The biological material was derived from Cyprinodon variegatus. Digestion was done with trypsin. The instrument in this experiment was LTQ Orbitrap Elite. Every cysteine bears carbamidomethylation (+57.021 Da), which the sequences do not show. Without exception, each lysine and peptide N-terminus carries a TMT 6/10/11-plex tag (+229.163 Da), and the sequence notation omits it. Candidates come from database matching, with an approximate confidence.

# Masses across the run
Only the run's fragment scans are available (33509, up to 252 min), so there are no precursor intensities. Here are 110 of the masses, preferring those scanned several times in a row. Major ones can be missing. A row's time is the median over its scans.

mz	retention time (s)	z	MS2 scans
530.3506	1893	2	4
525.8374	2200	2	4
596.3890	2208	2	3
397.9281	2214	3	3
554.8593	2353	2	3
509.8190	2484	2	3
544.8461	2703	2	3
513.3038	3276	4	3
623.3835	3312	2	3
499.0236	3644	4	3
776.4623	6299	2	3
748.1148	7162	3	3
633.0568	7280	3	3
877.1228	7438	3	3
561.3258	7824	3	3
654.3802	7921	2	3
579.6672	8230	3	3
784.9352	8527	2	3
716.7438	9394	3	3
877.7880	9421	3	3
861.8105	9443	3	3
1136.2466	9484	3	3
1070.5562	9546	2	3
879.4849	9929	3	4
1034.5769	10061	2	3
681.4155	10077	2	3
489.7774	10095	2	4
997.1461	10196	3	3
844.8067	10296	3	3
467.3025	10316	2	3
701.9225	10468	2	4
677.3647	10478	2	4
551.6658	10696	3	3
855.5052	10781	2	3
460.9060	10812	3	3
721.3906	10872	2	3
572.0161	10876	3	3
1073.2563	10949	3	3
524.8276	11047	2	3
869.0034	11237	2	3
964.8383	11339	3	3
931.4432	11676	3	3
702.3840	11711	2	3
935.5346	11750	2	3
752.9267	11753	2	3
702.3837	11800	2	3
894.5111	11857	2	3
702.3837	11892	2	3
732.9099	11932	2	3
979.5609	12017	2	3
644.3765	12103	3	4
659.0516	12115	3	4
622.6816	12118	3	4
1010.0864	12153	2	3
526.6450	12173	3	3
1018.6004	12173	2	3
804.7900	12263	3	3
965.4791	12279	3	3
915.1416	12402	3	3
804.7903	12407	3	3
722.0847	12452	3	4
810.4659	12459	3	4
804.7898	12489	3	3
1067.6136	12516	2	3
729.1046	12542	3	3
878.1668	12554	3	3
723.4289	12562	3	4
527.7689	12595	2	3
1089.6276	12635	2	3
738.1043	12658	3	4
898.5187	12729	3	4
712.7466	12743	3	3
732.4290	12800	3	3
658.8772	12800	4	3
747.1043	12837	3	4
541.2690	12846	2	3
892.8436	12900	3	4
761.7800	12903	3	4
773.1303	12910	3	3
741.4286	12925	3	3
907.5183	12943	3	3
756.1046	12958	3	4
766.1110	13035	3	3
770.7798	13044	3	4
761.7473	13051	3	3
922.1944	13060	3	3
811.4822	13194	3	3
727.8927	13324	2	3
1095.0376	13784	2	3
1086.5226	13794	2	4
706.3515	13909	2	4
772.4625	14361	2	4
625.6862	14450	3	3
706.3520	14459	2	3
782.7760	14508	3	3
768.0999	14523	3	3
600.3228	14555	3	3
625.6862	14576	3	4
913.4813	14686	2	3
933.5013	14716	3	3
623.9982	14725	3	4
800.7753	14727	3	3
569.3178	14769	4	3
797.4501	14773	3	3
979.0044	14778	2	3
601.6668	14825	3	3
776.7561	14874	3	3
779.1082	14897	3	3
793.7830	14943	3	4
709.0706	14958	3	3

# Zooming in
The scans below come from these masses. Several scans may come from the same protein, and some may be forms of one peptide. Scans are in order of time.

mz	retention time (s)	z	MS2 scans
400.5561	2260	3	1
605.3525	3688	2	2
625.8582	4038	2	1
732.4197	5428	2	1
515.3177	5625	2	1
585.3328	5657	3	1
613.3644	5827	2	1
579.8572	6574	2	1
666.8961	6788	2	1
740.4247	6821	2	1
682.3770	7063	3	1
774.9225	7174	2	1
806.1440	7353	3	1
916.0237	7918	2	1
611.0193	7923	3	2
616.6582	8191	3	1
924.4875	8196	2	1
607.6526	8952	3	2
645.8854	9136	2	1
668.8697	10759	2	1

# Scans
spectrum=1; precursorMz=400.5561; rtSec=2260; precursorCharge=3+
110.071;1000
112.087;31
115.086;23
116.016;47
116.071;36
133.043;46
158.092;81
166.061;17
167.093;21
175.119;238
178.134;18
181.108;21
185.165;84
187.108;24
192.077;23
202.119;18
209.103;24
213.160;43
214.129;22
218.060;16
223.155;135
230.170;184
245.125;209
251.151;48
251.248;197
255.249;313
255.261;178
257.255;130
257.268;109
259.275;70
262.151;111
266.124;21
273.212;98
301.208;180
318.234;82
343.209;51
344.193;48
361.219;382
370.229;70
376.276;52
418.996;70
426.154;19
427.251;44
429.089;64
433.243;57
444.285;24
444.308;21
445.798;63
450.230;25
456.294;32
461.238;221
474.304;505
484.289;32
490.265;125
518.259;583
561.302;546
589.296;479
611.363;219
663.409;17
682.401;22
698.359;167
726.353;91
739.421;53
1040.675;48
Candidates, best first:
- ACGAHIVSR 99%
Peak assignments: y1 = 175.119; y2 = 262.151; y3 = 361.219; y4 = 474.304; y5 = 611.363; y6 = 682.401; y7 = 739.421; y8^2+ = 450.230; b1 = 301.208; b2 = 461.238; b3 = 518.259; b4 = 589.296; b5 = 726.353; y1-17 = 158.092; y2-17 = 245.125; y3-18 = 343.209; y3-17 = 344.193; y4-18 = 456.294; a1 = 273.212; a2 = 433.243; a3 = 490.265; a4 = 561.302; a5 = 698.359; internal AH-28 = 181.108; internal IV-28 = 185.165; internal VS = 187.108; internal AH = 209.103; internal IV = 213.160; internal CG = 218.060; internal HI-28 = 223.155; internal HI = 251.151; internal GAH = 266.124; internal CGAH = 426.154; immonium H = 110.071; immonium R-17 = 112.087; immonium C(cam) = 133.043; cleaved tag = 230.170

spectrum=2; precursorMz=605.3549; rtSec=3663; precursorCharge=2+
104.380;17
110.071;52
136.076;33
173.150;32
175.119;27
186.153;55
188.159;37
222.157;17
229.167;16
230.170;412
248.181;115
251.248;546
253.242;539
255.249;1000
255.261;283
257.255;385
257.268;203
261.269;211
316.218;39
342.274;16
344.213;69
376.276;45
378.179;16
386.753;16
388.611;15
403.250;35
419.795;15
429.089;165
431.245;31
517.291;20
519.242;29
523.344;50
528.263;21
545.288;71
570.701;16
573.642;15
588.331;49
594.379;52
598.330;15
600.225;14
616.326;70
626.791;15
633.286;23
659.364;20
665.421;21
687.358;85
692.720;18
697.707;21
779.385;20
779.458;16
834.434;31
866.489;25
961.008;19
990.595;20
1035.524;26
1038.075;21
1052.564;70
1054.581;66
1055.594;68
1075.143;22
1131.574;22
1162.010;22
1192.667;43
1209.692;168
Candidates, best first:
- NSNAAFK 90%
Peak assignments: y1 = 376.276; y2 = 523.344; y3 = 594.379; y4 = 665.421; y5 = 779.458; y6 = 866.489; b1 = 344.213; b2 = 431.245; b3 = 545.288; b4 = 616.326; b5 = 687.358; b6 = 834.434; b3-17 = 528.263; a1 = 316.218; a2 = 403.250; a3 = 517.291; a4 = 588.331; a5 = 659.364; p = 1209.692; cleaved tag = 230.170

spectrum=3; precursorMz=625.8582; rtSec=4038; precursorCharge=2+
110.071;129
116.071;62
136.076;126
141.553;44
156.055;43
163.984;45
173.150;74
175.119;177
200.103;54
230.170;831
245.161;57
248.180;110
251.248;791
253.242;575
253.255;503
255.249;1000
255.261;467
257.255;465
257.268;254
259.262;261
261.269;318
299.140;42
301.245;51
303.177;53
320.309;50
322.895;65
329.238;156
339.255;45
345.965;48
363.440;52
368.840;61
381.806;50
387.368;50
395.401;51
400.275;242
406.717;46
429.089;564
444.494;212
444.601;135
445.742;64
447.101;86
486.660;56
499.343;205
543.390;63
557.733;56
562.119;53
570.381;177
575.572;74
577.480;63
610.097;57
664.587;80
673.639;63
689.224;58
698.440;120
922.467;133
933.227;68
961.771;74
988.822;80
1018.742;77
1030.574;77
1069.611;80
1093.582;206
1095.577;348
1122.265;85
Candidates, best first:
- VAVAQYSQR 90%
Peak assignments: y1 = 175.119; y2 = 303.177; y8 = 922.467; b1 = 329.238; b2 = 400.275; b3 = 499.343; b4 = 570.381; b5 = 698.440; a1 = 301.245; immonium Y = 136.076; cleaved tag = 230.170

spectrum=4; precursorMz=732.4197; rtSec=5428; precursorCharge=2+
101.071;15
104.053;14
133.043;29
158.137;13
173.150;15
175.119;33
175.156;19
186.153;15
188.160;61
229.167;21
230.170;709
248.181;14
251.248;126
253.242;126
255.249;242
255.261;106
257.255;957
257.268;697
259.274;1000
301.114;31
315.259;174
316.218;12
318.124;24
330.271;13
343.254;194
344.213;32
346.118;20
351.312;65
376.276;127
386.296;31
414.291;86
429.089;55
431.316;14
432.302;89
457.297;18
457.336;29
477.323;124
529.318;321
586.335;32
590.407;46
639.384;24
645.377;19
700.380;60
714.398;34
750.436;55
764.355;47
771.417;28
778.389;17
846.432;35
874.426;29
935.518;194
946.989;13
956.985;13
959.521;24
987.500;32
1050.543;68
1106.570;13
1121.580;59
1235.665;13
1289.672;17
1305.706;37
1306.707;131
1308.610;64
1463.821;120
Candidates, best first:
- LAN[Deamidated]GQCLTK 99%
Peak assignments: y1 = 376.276; y2 = 477.323; y3 = 590.407; y4 = 750.436; y6 = 935.518; y7 = 1050.543; y8 = 1121.580; b1 = 343.254; b2 = 414.291; b3 = 529.318; b4 = 586.335; b5 = 714.398; b6 = 874.426; a1 = 315.259; a2 = 386.296; a6 = 846.432; p = 1463.821; internal N[Deamidated]GQ = 301.114; internal GQC = 346.118; immonium Q = 101.071; immonium C(cam) = 133.043; cleaved tag = 230.170

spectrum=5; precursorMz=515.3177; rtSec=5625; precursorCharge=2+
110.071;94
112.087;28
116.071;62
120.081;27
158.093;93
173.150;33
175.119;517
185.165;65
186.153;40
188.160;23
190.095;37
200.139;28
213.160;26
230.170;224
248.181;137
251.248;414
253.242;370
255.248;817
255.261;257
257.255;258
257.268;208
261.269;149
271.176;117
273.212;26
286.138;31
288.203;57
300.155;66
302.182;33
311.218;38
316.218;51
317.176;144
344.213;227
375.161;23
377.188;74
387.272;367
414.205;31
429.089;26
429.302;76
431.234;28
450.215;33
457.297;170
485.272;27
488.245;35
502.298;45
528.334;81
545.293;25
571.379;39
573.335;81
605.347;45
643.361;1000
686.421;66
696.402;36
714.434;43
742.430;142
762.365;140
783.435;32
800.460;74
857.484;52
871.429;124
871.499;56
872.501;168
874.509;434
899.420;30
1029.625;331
Candidates, best first:
- NIADVIR 99%
Peak assignments: y1 = 175.119; y2 = 288.203; y3 = 387.272; y4 = 502.298; y5 = 573.335; y6 = 686.421; b1 = 344.213; b2 = 457.297; b3 = 528.334; b4 = 643.361; b5 = 742.430; y1-17 = 158.093; y2-17 = 271.176; y4-17 = 485.272; a1 = 316.218; a2 = 429.302; a5 = 714.434; p = 1029.625; internal ADV = 286.138; internal IAD = 300.155; immonium R-17 = 112.087; cleaved tag = 230.170

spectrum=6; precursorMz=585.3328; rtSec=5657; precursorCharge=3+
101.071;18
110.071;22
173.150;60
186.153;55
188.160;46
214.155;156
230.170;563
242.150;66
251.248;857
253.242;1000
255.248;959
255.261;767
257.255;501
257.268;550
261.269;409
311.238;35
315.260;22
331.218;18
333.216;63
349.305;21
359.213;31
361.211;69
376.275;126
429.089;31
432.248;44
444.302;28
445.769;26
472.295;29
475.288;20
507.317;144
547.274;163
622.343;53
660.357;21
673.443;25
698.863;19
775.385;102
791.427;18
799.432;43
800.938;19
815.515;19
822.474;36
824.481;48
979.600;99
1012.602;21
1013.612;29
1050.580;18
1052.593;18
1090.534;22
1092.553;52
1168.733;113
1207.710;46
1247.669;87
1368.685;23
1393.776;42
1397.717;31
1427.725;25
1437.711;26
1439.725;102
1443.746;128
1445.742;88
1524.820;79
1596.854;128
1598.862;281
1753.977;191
Candidates, best first:
- MADLDKDMK 90%
Peak assignments: y1 = 376.275; y2 = 507.317; y3 = 622.343; y4 = 979.600; y6 = 1207.710; y8 = 1393.776; b1 = 361.211; b2 = 432.248; b3 = 547.274; b4 = 660.357; b5 = 775.385; b7 = 1247.669; a1 = 333.216; p = 1753.977; cleaved tag = 230.170

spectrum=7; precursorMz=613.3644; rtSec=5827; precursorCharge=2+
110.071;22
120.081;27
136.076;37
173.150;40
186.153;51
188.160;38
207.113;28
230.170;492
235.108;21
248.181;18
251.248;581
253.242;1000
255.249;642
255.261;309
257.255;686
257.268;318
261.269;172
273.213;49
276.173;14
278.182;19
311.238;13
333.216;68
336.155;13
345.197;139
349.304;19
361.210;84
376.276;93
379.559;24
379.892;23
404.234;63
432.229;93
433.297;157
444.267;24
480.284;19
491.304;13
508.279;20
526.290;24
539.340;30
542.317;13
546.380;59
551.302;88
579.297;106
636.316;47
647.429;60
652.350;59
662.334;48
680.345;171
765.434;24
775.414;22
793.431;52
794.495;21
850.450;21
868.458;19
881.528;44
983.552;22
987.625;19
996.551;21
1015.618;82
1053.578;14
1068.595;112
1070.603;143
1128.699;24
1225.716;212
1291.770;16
Candidates, best first:
- DSFTIGK 75%
- none of these 25%
Peak assignments: y1 = 376.276; y2 = 433.297; y3 = 546.380; y4 = 647.429; y5 = 794.495; y6 = 881.528; b1 = 345.197; b2 = 432.229; b3 = 579.297; b4 = 680.345; b5 = 793.431; b6 = 850.450; b4-18 = 662.334; b5-18 = 775.414; a2 = 404.234; a3 = 551.302; a4 = 652.350; a5 = 765.434; p = 1225.716; immonium F = 120.081; cleaved tag = 230.170

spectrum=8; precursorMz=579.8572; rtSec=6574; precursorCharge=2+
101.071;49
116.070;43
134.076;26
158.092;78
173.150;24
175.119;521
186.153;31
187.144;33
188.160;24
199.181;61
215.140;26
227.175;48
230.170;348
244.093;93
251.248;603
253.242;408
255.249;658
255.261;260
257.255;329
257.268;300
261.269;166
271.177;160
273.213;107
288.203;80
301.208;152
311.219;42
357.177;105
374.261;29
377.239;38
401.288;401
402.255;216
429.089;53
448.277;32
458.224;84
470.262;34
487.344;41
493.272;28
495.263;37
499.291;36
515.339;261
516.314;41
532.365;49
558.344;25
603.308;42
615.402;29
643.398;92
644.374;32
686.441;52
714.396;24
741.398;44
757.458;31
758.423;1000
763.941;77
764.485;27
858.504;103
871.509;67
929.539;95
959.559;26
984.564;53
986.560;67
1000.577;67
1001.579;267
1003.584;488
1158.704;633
Candidates, best first:
- ATIQEVLR 99%
Peak assignments: y1 = 175.119; y2 = 288.203; y4 = 516.314; y5 = 644.374; y6 = 757.458; y7 = 858.504; b1 = 301.208; b2 = 402.255; b3 = 515.339; b4 = 643.398; b6 = 871.509; y1-17 = 158.092; y2-17 = 271.177; y4-17 = 499.291; a1 = 273.213; a2 = 374.261; a3 = 487.344; a4 = 615.402; p = 1158.704; internal QEV = 357.177; internal IQEV = 470.262; immonium Q = 101.071; cleaved tag = 230.170

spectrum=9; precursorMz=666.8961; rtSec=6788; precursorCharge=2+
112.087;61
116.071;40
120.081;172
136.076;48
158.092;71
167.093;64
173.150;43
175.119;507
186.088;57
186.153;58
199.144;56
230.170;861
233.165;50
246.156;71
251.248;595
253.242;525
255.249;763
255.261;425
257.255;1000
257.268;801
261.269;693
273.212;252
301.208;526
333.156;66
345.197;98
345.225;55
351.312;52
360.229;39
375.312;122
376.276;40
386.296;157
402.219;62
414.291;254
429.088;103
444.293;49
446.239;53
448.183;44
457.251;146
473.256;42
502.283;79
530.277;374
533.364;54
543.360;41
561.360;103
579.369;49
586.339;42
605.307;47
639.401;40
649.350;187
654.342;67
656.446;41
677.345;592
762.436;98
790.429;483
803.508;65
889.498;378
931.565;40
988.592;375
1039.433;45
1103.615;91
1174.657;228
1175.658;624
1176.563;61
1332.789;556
Candidates, best first:
- DGQFIVVVAR 99%
Peak assignments: y1 = 175.119; y2 = 246.156; y3 = 345.225; y4 = 444.293; y5 = 543.360; y6 = 656.446; y7 = 803.508; y8 = 931.565; y9 = 988.592; b1 = 345.197; b2 = 402.219; b3 = 530.277; b4 = 677.345; b5 = 790.429; b6 = 889.498; y1-17 = 158.092; a3 = 502.283; a4 = 649.350; a5 = 762.436; p = 1332.789; internal GQF = 333.156; internal FIV = 360.229; internal GQFI = 446.239; immonium R-17 = 112.087; immonium F = 120.081; cleaved tag = 230.170

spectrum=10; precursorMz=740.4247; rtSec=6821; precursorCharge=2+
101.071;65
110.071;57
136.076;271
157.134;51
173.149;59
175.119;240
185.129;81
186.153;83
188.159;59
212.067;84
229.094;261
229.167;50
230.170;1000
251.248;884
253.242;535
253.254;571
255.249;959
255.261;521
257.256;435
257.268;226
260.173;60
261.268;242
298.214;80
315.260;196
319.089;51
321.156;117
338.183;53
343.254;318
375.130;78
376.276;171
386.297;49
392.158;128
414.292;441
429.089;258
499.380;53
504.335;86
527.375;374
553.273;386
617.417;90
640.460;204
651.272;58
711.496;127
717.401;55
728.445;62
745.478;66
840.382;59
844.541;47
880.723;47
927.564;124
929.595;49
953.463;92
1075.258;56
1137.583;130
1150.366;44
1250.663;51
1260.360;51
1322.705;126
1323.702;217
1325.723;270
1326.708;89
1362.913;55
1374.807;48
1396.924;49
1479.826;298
Candidates, best first:
- LAIIATDQSYR 99%
Peak assignments: y1 = 175.119; y2 = 338.183; y4 = 553.273; y7 = 840.382; y8 = 953.463; y10 = 1137.583; b1 = 343.254; b2 = 414.292; b3 = 527.375; b4 = 640.460; b5 = 711.496; b7 = 927.564; y2-17 = 321.156; y5-17 = 651.272; a1 = 315.260; a2 = 386.297; a3 = 499.380; internal AII = 298.214; immonium Q = 101.071; immonium Y = 136.076; cleaved tag = 230.170

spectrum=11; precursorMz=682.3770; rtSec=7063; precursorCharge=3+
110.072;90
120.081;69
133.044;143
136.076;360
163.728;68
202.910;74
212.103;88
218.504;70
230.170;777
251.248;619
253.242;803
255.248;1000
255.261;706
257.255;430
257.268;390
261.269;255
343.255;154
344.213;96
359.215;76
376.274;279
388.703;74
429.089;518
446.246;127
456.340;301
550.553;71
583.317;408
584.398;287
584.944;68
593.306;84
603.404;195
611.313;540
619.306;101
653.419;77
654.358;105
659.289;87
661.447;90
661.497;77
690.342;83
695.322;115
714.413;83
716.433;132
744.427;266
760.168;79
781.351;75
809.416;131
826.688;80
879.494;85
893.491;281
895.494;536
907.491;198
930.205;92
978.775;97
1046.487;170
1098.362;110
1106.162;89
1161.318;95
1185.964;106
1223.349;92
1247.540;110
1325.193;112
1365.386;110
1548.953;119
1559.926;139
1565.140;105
Candidates, best first:
- LLQCYPPPEDGAVK 99%
Peak assignments: y1 = 376.274; y4 = 603.404; b1 = 343.255; b2 = 456.340; b3 = 584.398; b4 = 744.427; b5 = 907.491; a4 = 716.433; a5 = 879.494; immonium C(cam) = 133.044; immonium Y = 136.076; cleaved tag = 230.170

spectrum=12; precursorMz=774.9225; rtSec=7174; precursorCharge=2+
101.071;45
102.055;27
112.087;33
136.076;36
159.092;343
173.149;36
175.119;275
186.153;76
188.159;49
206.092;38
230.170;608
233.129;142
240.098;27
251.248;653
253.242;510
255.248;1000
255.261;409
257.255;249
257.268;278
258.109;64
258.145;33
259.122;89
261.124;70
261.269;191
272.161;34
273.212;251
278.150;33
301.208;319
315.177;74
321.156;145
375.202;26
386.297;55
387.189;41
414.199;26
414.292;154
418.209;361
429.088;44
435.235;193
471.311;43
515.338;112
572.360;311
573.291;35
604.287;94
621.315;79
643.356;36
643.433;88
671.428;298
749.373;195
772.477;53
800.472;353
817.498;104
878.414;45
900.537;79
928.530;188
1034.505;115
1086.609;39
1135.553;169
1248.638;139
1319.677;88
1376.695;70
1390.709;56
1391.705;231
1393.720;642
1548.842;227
Candidates, best first:
- ALTGVEQWPYR 99%
Peak assignments: y1 = 175.119; y3 = 435.235; y4 = 621.315; y5 = 749.373; y6 = 878.414; y8 = 1034.505; y9 = 1135.553; y10 = 1248.638; b1 = 301.208; b2 = 414.292; b3 = 515.338; b4 = 572.360; b5 = 671.428; b6 = 800.472; b7 = 928.530; y2-17 = 321.156; y3-17 = 418.209; y4-17 = 604.287; a1 = 273.212; a2 = 386.297; a5 = 643.433; a6 = 772.477; a7 = 900.537; p = 1548.842; internal TGV = 258.145; internal LTG = 272.161; internal TGVE = 387.189; internal GVEQ = 414.199; immonium Q = 101.071; immonium E = 102.055; immonium R-17 = 112.087; immonium Y = 136.076; immonium W = 159.092; cleaved tag = 230.170

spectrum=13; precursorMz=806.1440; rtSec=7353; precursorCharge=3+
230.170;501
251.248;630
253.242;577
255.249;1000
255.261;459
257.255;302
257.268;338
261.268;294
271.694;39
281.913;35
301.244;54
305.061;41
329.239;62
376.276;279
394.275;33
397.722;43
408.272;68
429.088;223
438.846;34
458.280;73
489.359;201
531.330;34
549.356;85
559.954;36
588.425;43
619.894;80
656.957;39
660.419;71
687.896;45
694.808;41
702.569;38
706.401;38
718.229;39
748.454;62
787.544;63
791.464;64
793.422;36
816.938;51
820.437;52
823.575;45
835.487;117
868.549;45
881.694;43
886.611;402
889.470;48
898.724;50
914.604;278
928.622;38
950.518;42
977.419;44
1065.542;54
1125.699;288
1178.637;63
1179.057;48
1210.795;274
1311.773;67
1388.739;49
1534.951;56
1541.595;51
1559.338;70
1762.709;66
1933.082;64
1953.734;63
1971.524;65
Candidates, best first:
- VEKVPGGIIDDSCVLK 99%
Peak assignments: y1 = 376.276; y2 = 489.359; y3 = 588.425; y4 = 748.454; y5 = 835.487; y6 = 950.518; y7 = 1065.542; y8 = 1178.637; b1 = 329.239; b2 = 458.280; b3^2+ = 408.272; b4 = 914.604; b7 = 1125.699; b8^2+ = 619.894; b11^2+ = 791.464; y11-17 = 1388.739; a1 = 301.244; a3 = 787.544; a4 = 886.611; cleaved tag = 230.170

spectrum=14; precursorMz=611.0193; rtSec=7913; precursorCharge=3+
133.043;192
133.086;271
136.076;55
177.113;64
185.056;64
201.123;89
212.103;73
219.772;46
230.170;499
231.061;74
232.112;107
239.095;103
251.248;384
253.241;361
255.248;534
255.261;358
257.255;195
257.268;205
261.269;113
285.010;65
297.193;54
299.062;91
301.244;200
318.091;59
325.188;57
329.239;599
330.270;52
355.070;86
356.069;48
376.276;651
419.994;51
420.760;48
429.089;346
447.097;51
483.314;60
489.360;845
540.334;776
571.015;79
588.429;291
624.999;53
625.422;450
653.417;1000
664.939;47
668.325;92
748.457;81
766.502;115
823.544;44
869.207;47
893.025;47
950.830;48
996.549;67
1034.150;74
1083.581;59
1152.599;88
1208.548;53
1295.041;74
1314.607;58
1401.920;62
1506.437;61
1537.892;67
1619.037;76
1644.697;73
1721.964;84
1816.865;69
Compared with scan 13, the neutral mass is about 585.37 Da lighter. Recurring here: scan 13's b1, y1, y2, y3 and y4. Moved by the same mass: that scan's b7 to 540.334 (b4 here).
Candidates, best first:
- VPGGIIDDSCVLK 99%
Peak assignments: y1 = 376.276; y2 = 489.360; y3 = 588.429; y4 = 748.457; b1 = 329.239; b3 = 483.314; b4 = 540.334; b5 = 653.417; b6 = 766.502; b8 = 996.549; b9 = 1083.581; a1 = 301.244; a5 = 625.422; internal PGG = 212.103; internal DD = 231.061; internal DDS = 318.091; internal PGGI = 325.188; immonium C(cam) = 133.043; cleaved tag = 230.170

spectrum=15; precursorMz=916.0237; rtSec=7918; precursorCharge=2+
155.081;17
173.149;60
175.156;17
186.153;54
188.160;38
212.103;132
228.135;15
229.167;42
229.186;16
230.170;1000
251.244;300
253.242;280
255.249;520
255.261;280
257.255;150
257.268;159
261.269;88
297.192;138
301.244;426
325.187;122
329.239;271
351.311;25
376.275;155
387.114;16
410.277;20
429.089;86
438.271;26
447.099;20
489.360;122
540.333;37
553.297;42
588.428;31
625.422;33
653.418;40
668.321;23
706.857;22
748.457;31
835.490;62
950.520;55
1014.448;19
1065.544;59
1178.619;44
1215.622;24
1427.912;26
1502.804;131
Same neutral mass as scan 14, at another charge and at about the same time. The peaks in common include that scan's b1, b4, b5, y1, y2, y3 and y4.
Candidates, best first:
- VPGGIIDDSCVLK 99%
Peak assignments: y1 = 376.275; y2 = 489.360; y3 = 588.428; y4 = 748.457; y5 = 835.490; y6 = 950.520; y7 = 1065.544; y8 = 1178.619; y12 = 1502.804; b1 = 329.239; b4 = 540.333; b5 = 653.418; a1 = 301.244; a5 = 625.422; internal PGG = 212.103; internal GGI = 228.135; internal PGGI = 325.187; internal PGGII = 438.271; internal PGGIID = 553.297; cleaved tag = 230.170

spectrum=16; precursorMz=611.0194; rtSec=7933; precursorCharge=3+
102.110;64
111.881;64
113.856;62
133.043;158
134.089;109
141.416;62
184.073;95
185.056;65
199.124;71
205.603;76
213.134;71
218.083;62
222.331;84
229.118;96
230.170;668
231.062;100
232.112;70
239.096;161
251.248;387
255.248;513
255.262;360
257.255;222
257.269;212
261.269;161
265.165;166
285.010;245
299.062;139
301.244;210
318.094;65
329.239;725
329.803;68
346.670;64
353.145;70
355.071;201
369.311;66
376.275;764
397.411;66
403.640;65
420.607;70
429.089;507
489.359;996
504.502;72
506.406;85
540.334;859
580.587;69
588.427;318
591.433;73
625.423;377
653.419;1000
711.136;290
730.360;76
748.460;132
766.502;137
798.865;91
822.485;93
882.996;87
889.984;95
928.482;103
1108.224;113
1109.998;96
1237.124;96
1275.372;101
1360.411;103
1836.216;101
The same precursor as scan 14 and at about the same time. Shared peaks include that scan's b1, b4, b5, b6, y1, y2, y3 and y4.
Candidates, best first:
- VPGGIIDDSCVLK 99%
Peak assignments: y1 = 376.275; y2 = 489.359; y3 = 588.427; y4 = 748.460; b1 = 329.239; b4 = 540.334; b5 = 653.419; b6 = 766.502; a1 = 301.244; a5 = 625.423; internal DDS = 318.094; immonium C(cam) = 133.043; cleaved tag = 230.170

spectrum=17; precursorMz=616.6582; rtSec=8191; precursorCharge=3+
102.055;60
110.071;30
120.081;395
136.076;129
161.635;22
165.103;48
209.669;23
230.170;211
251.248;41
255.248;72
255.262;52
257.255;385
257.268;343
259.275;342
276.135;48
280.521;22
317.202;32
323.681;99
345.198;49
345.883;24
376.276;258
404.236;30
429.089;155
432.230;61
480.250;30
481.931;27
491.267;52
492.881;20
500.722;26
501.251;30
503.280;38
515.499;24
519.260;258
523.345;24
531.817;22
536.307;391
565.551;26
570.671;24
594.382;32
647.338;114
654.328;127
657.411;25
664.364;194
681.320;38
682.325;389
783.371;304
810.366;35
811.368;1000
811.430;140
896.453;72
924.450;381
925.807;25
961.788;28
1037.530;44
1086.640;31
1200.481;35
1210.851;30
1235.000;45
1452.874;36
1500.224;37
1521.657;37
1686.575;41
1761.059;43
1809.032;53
Candidates, best first:
- DSSYELLFQCK 99%
Peak assignments: y1 = 376.276; y2 = 536.307; y3 = 664.364; y4 = 811.430; b1 = 345.198; b2 = 432.230; b3 = 519.260; b4 = 682.325; b5 = 811.368; b6 = 924.450; b7 = 1037.530; y3-17 = 647.338; b3-18 = 501.251; a1 = 317.202; a2 = 404.236; a3 = 491.267; a4 = 654.328; a5 = 783.371; a6 = 896.453; internal FQ = 276.135; immonium E = 102.055; immonium F = 120.081; immonium Y = 136.076; cleaved tag = 230.170

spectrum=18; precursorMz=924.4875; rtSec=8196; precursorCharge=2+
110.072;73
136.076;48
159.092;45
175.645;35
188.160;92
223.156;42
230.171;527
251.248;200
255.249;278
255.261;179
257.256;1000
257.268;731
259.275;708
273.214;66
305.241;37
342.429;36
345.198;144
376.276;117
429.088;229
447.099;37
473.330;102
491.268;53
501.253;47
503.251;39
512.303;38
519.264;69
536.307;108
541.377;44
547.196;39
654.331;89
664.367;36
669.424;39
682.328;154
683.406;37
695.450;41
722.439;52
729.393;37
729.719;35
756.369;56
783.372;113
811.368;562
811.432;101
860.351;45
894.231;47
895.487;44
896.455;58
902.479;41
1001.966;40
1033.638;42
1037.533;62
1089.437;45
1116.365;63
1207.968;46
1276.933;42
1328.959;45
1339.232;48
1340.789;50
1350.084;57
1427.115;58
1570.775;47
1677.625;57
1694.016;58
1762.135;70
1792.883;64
Same neutral mass as scan 17, in a different charge state and at about the same time. The peaks in common include scan 17's b3, b4, b5, b7, y1, y2, y3 and y4.
Candidates, best first:
- DSSYELLFQCK 99%
Peak assignments: y1 = 376.276; y2 = 536.307; y3 = 664.367; y4 = 811.432; b1 = 345.198; b3 = 519.264; b4 = 682.328; b5 = 811.368; b7 = 1037.533; b3-18 = 501.253; a3 = 491.268; a4 = 654.331; a5 = 783.372; immonium Y = 136.076; cleaved tag = 230.171

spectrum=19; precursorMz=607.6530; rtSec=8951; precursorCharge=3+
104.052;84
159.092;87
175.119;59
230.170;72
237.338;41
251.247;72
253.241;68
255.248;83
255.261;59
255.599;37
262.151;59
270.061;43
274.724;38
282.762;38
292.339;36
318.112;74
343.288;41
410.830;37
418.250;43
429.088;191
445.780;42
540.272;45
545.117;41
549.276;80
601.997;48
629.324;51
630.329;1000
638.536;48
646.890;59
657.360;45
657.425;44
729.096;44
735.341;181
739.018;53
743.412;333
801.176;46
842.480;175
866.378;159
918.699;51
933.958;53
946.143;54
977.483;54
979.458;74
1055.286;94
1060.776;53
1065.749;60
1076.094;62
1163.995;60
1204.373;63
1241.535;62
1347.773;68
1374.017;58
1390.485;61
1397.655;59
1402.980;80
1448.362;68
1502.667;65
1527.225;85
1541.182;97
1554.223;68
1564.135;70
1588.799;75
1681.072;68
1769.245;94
Candidates, best first:
- TSPDLVLMGEWTSR 99%
Peak assignments: y1 = 175.119; y2 = 262.151; y4 = 549.276; y6 = 735.341; y7 = 866.378; y8 = 979.458; b2 = 418.250; b4 = 630.329; b5 = 743.412; b6 = 842.480; internal MGE = 318.112; immonium M = 104.052; immonium W = 159.092; cleaved tag = 230.170

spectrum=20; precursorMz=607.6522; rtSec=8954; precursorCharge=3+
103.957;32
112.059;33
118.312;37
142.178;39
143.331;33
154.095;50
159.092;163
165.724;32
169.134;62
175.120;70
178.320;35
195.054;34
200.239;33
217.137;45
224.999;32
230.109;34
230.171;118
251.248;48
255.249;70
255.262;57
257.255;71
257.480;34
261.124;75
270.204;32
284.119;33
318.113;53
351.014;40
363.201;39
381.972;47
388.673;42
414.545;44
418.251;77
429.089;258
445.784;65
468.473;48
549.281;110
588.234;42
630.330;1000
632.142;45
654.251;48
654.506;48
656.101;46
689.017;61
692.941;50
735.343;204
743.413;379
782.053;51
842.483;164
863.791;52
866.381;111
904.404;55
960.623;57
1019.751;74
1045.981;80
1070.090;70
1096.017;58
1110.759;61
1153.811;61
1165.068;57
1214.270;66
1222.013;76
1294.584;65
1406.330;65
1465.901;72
The same precursor as scan 19 and at about the same time. Recurring here: scan 19's b2, b4, b5, b6, y1, y4, y6 and y7.
Candidates, best first:
- TSPDLVLMGEWTSR 99%
Peak assignments: y1 = 175.120; y3 = 363.201; y4 = 549.281; y6 = 735.343; y7 = 866.381; b2 = 418.251; b4 = 630.330; b5 = 743.413; b6 = 842.483; internal MGE = 318.113; immonium W = 159.092; cleaved tag = 230.171

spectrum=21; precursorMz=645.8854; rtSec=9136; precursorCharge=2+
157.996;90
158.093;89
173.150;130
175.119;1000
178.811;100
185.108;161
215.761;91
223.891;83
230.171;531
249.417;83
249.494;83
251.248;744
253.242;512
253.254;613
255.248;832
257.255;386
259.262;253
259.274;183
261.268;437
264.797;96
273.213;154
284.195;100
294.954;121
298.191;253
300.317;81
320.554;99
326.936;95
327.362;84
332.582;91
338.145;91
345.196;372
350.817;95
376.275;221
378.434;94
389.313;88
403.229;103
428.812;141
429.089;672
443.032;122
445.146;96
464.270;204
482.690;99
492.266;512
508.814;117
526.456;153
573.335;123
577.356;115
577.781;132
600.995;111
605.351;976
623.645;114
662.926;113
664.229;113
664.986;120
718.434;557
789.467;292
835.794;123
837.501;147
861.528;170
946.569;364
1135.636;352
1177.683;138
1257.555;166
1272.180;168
Candidates, best first:
- DFIIAVIDR 99%
Peak assignments: y1 = 175.119; y3 = 403.229; y5 = 573.335; y8 = 946.569; b1 = 345.196; b2 = 492.266; b3 = 605.351; b4 = 718.434; b5 = 789.467; y1-17 = 158.093; a2 = 464.270; a3 = 577.356; internal IAV = 284.195; cleaved tag = 230.171

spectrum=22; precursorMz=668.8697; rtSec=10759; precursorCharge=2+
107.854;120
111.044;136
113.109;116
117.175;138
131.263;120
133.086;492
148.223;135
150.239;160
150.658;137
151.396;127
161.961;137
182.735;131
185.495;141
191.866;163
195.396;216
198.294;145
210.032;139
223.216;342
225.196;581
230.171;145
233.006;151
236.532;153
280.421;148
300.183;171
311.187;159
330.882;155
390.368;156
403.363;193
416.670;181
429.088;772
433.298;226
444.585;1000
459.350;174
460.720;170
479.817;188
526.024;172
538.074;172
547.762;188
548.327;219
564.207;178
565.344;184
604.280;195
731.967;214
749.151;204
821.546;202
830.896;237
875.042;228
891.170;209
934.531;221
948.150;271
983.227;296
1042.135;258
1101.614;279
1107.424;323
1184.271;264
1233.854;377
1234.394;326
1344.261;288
Candidates, best first: unknown

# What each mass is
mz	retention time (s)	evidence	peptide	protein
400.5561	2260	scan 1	ACGAHIVSR	T-complex protein 1 subunit gamma (A0A3Q2DJW8)
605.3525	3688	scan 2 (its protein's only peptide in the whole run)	NSNAAFK	Glucose-6-phosphatase (A0A3Q2CIM5) (rests on one peptide)
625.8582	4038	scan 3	VAVAQYSQR	Collagen, type VI, alpha 1 (A0A3Q2E7W9)
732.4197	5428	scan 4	LAN[Deamidated]GQCLTK	Zona pellucida sperm-binding protein 4 (A0A3Q2FKU6)
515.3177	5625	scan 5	NIADVIR	T-complex protein 1 subunit gamma (A0A3Q2DJW8)
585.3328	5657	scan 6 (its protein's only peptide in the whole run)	MADLDKDMK	Calumenin b (A0A3Q2CDK3) (rests on one peptide)
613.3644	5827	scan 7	DSFTIGK (uncertain)	-
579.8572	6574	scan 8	ATIQEVLR	AP-2 complex subunit alpha (A0A3Q2DQA5)
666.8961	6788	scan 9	DGQFIVVVAR	Zona pellucida sperm-binding protein 4 (A0A3Q2FKU6)
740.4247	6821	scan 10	LAIIATDQSYR	Collagen, type VI, alpha 1 (A0A3Q2E7W9)
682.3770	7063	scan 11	LLQCYPPPEDGAVK	AP-2 complex subunit alpha (A0A3Q2DQA5)
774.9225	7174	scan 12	ALTGVEQWPYR	T-complex protein 1 subunit gamma (A0A3Q2DJW8)
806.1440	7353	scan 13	VEKVPGGIIDDSCVLK	T-complex protein 1 subunit gamma (A0A3Q2DJW8)
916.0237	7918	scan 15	VPGGIIDDSCVLK	T-complex protein 1 subunit gamma (A0A3Q2DJW8)
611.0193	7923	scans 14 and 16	VPGGIIDDSCVLK	T-complex protein 1 subunit gamma (A0A3Q2DJW8)
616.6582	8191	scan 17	DSSYELLFQCK	Zona pellucida sperm-binding protein 4 (A0A3Q2FKU6)
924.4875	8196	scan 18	DSSYELLFQCK	Zona pellucida sperm-binding protein 4 (A0A3Q2FKU6)
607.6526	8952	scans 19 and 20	TSPDLVLMGEWTSR	AP-2 complex subunit alpha (A0A3Q2DQA5)
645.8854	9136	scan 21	DFIIAVIDR	Collagen, type VI, alpha 1 (A0A3Q2E7W9)
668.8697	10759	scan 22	unassigned	-

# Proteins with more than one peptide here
- Scans 1, 5, 12, 13, 14, 15 and 16: 5 peptides of T-complex protein 1 subunit gamma (A0A3Q2DJW8). These scans cover residues 31-37, 200-215, 325-333 and 427-437 of its 540 residues.
- Scans 3, 10 and 21: 3 peptides of Collagen, type VI, alpha 1 (A0A3Q2E7W9). These scans cover residues 178-188, 568-576 and 795-803 of its 944 residues.
- Scans 4, 9, 17 and 18: 3 peptides of Zona pellucida sperm-binding protein 4 (A0A3Q2FKU6). These scans cover residues 192-201, 275-285 and 319-327 of its 498 residues.
- Scans 8, 11, 19 and 20: 3 peptides of AP-2 complex subunit alpha (A0A3Q2DQA5). These scans cover residues 178-191, 264-277 and 557-564 of its 948 residues.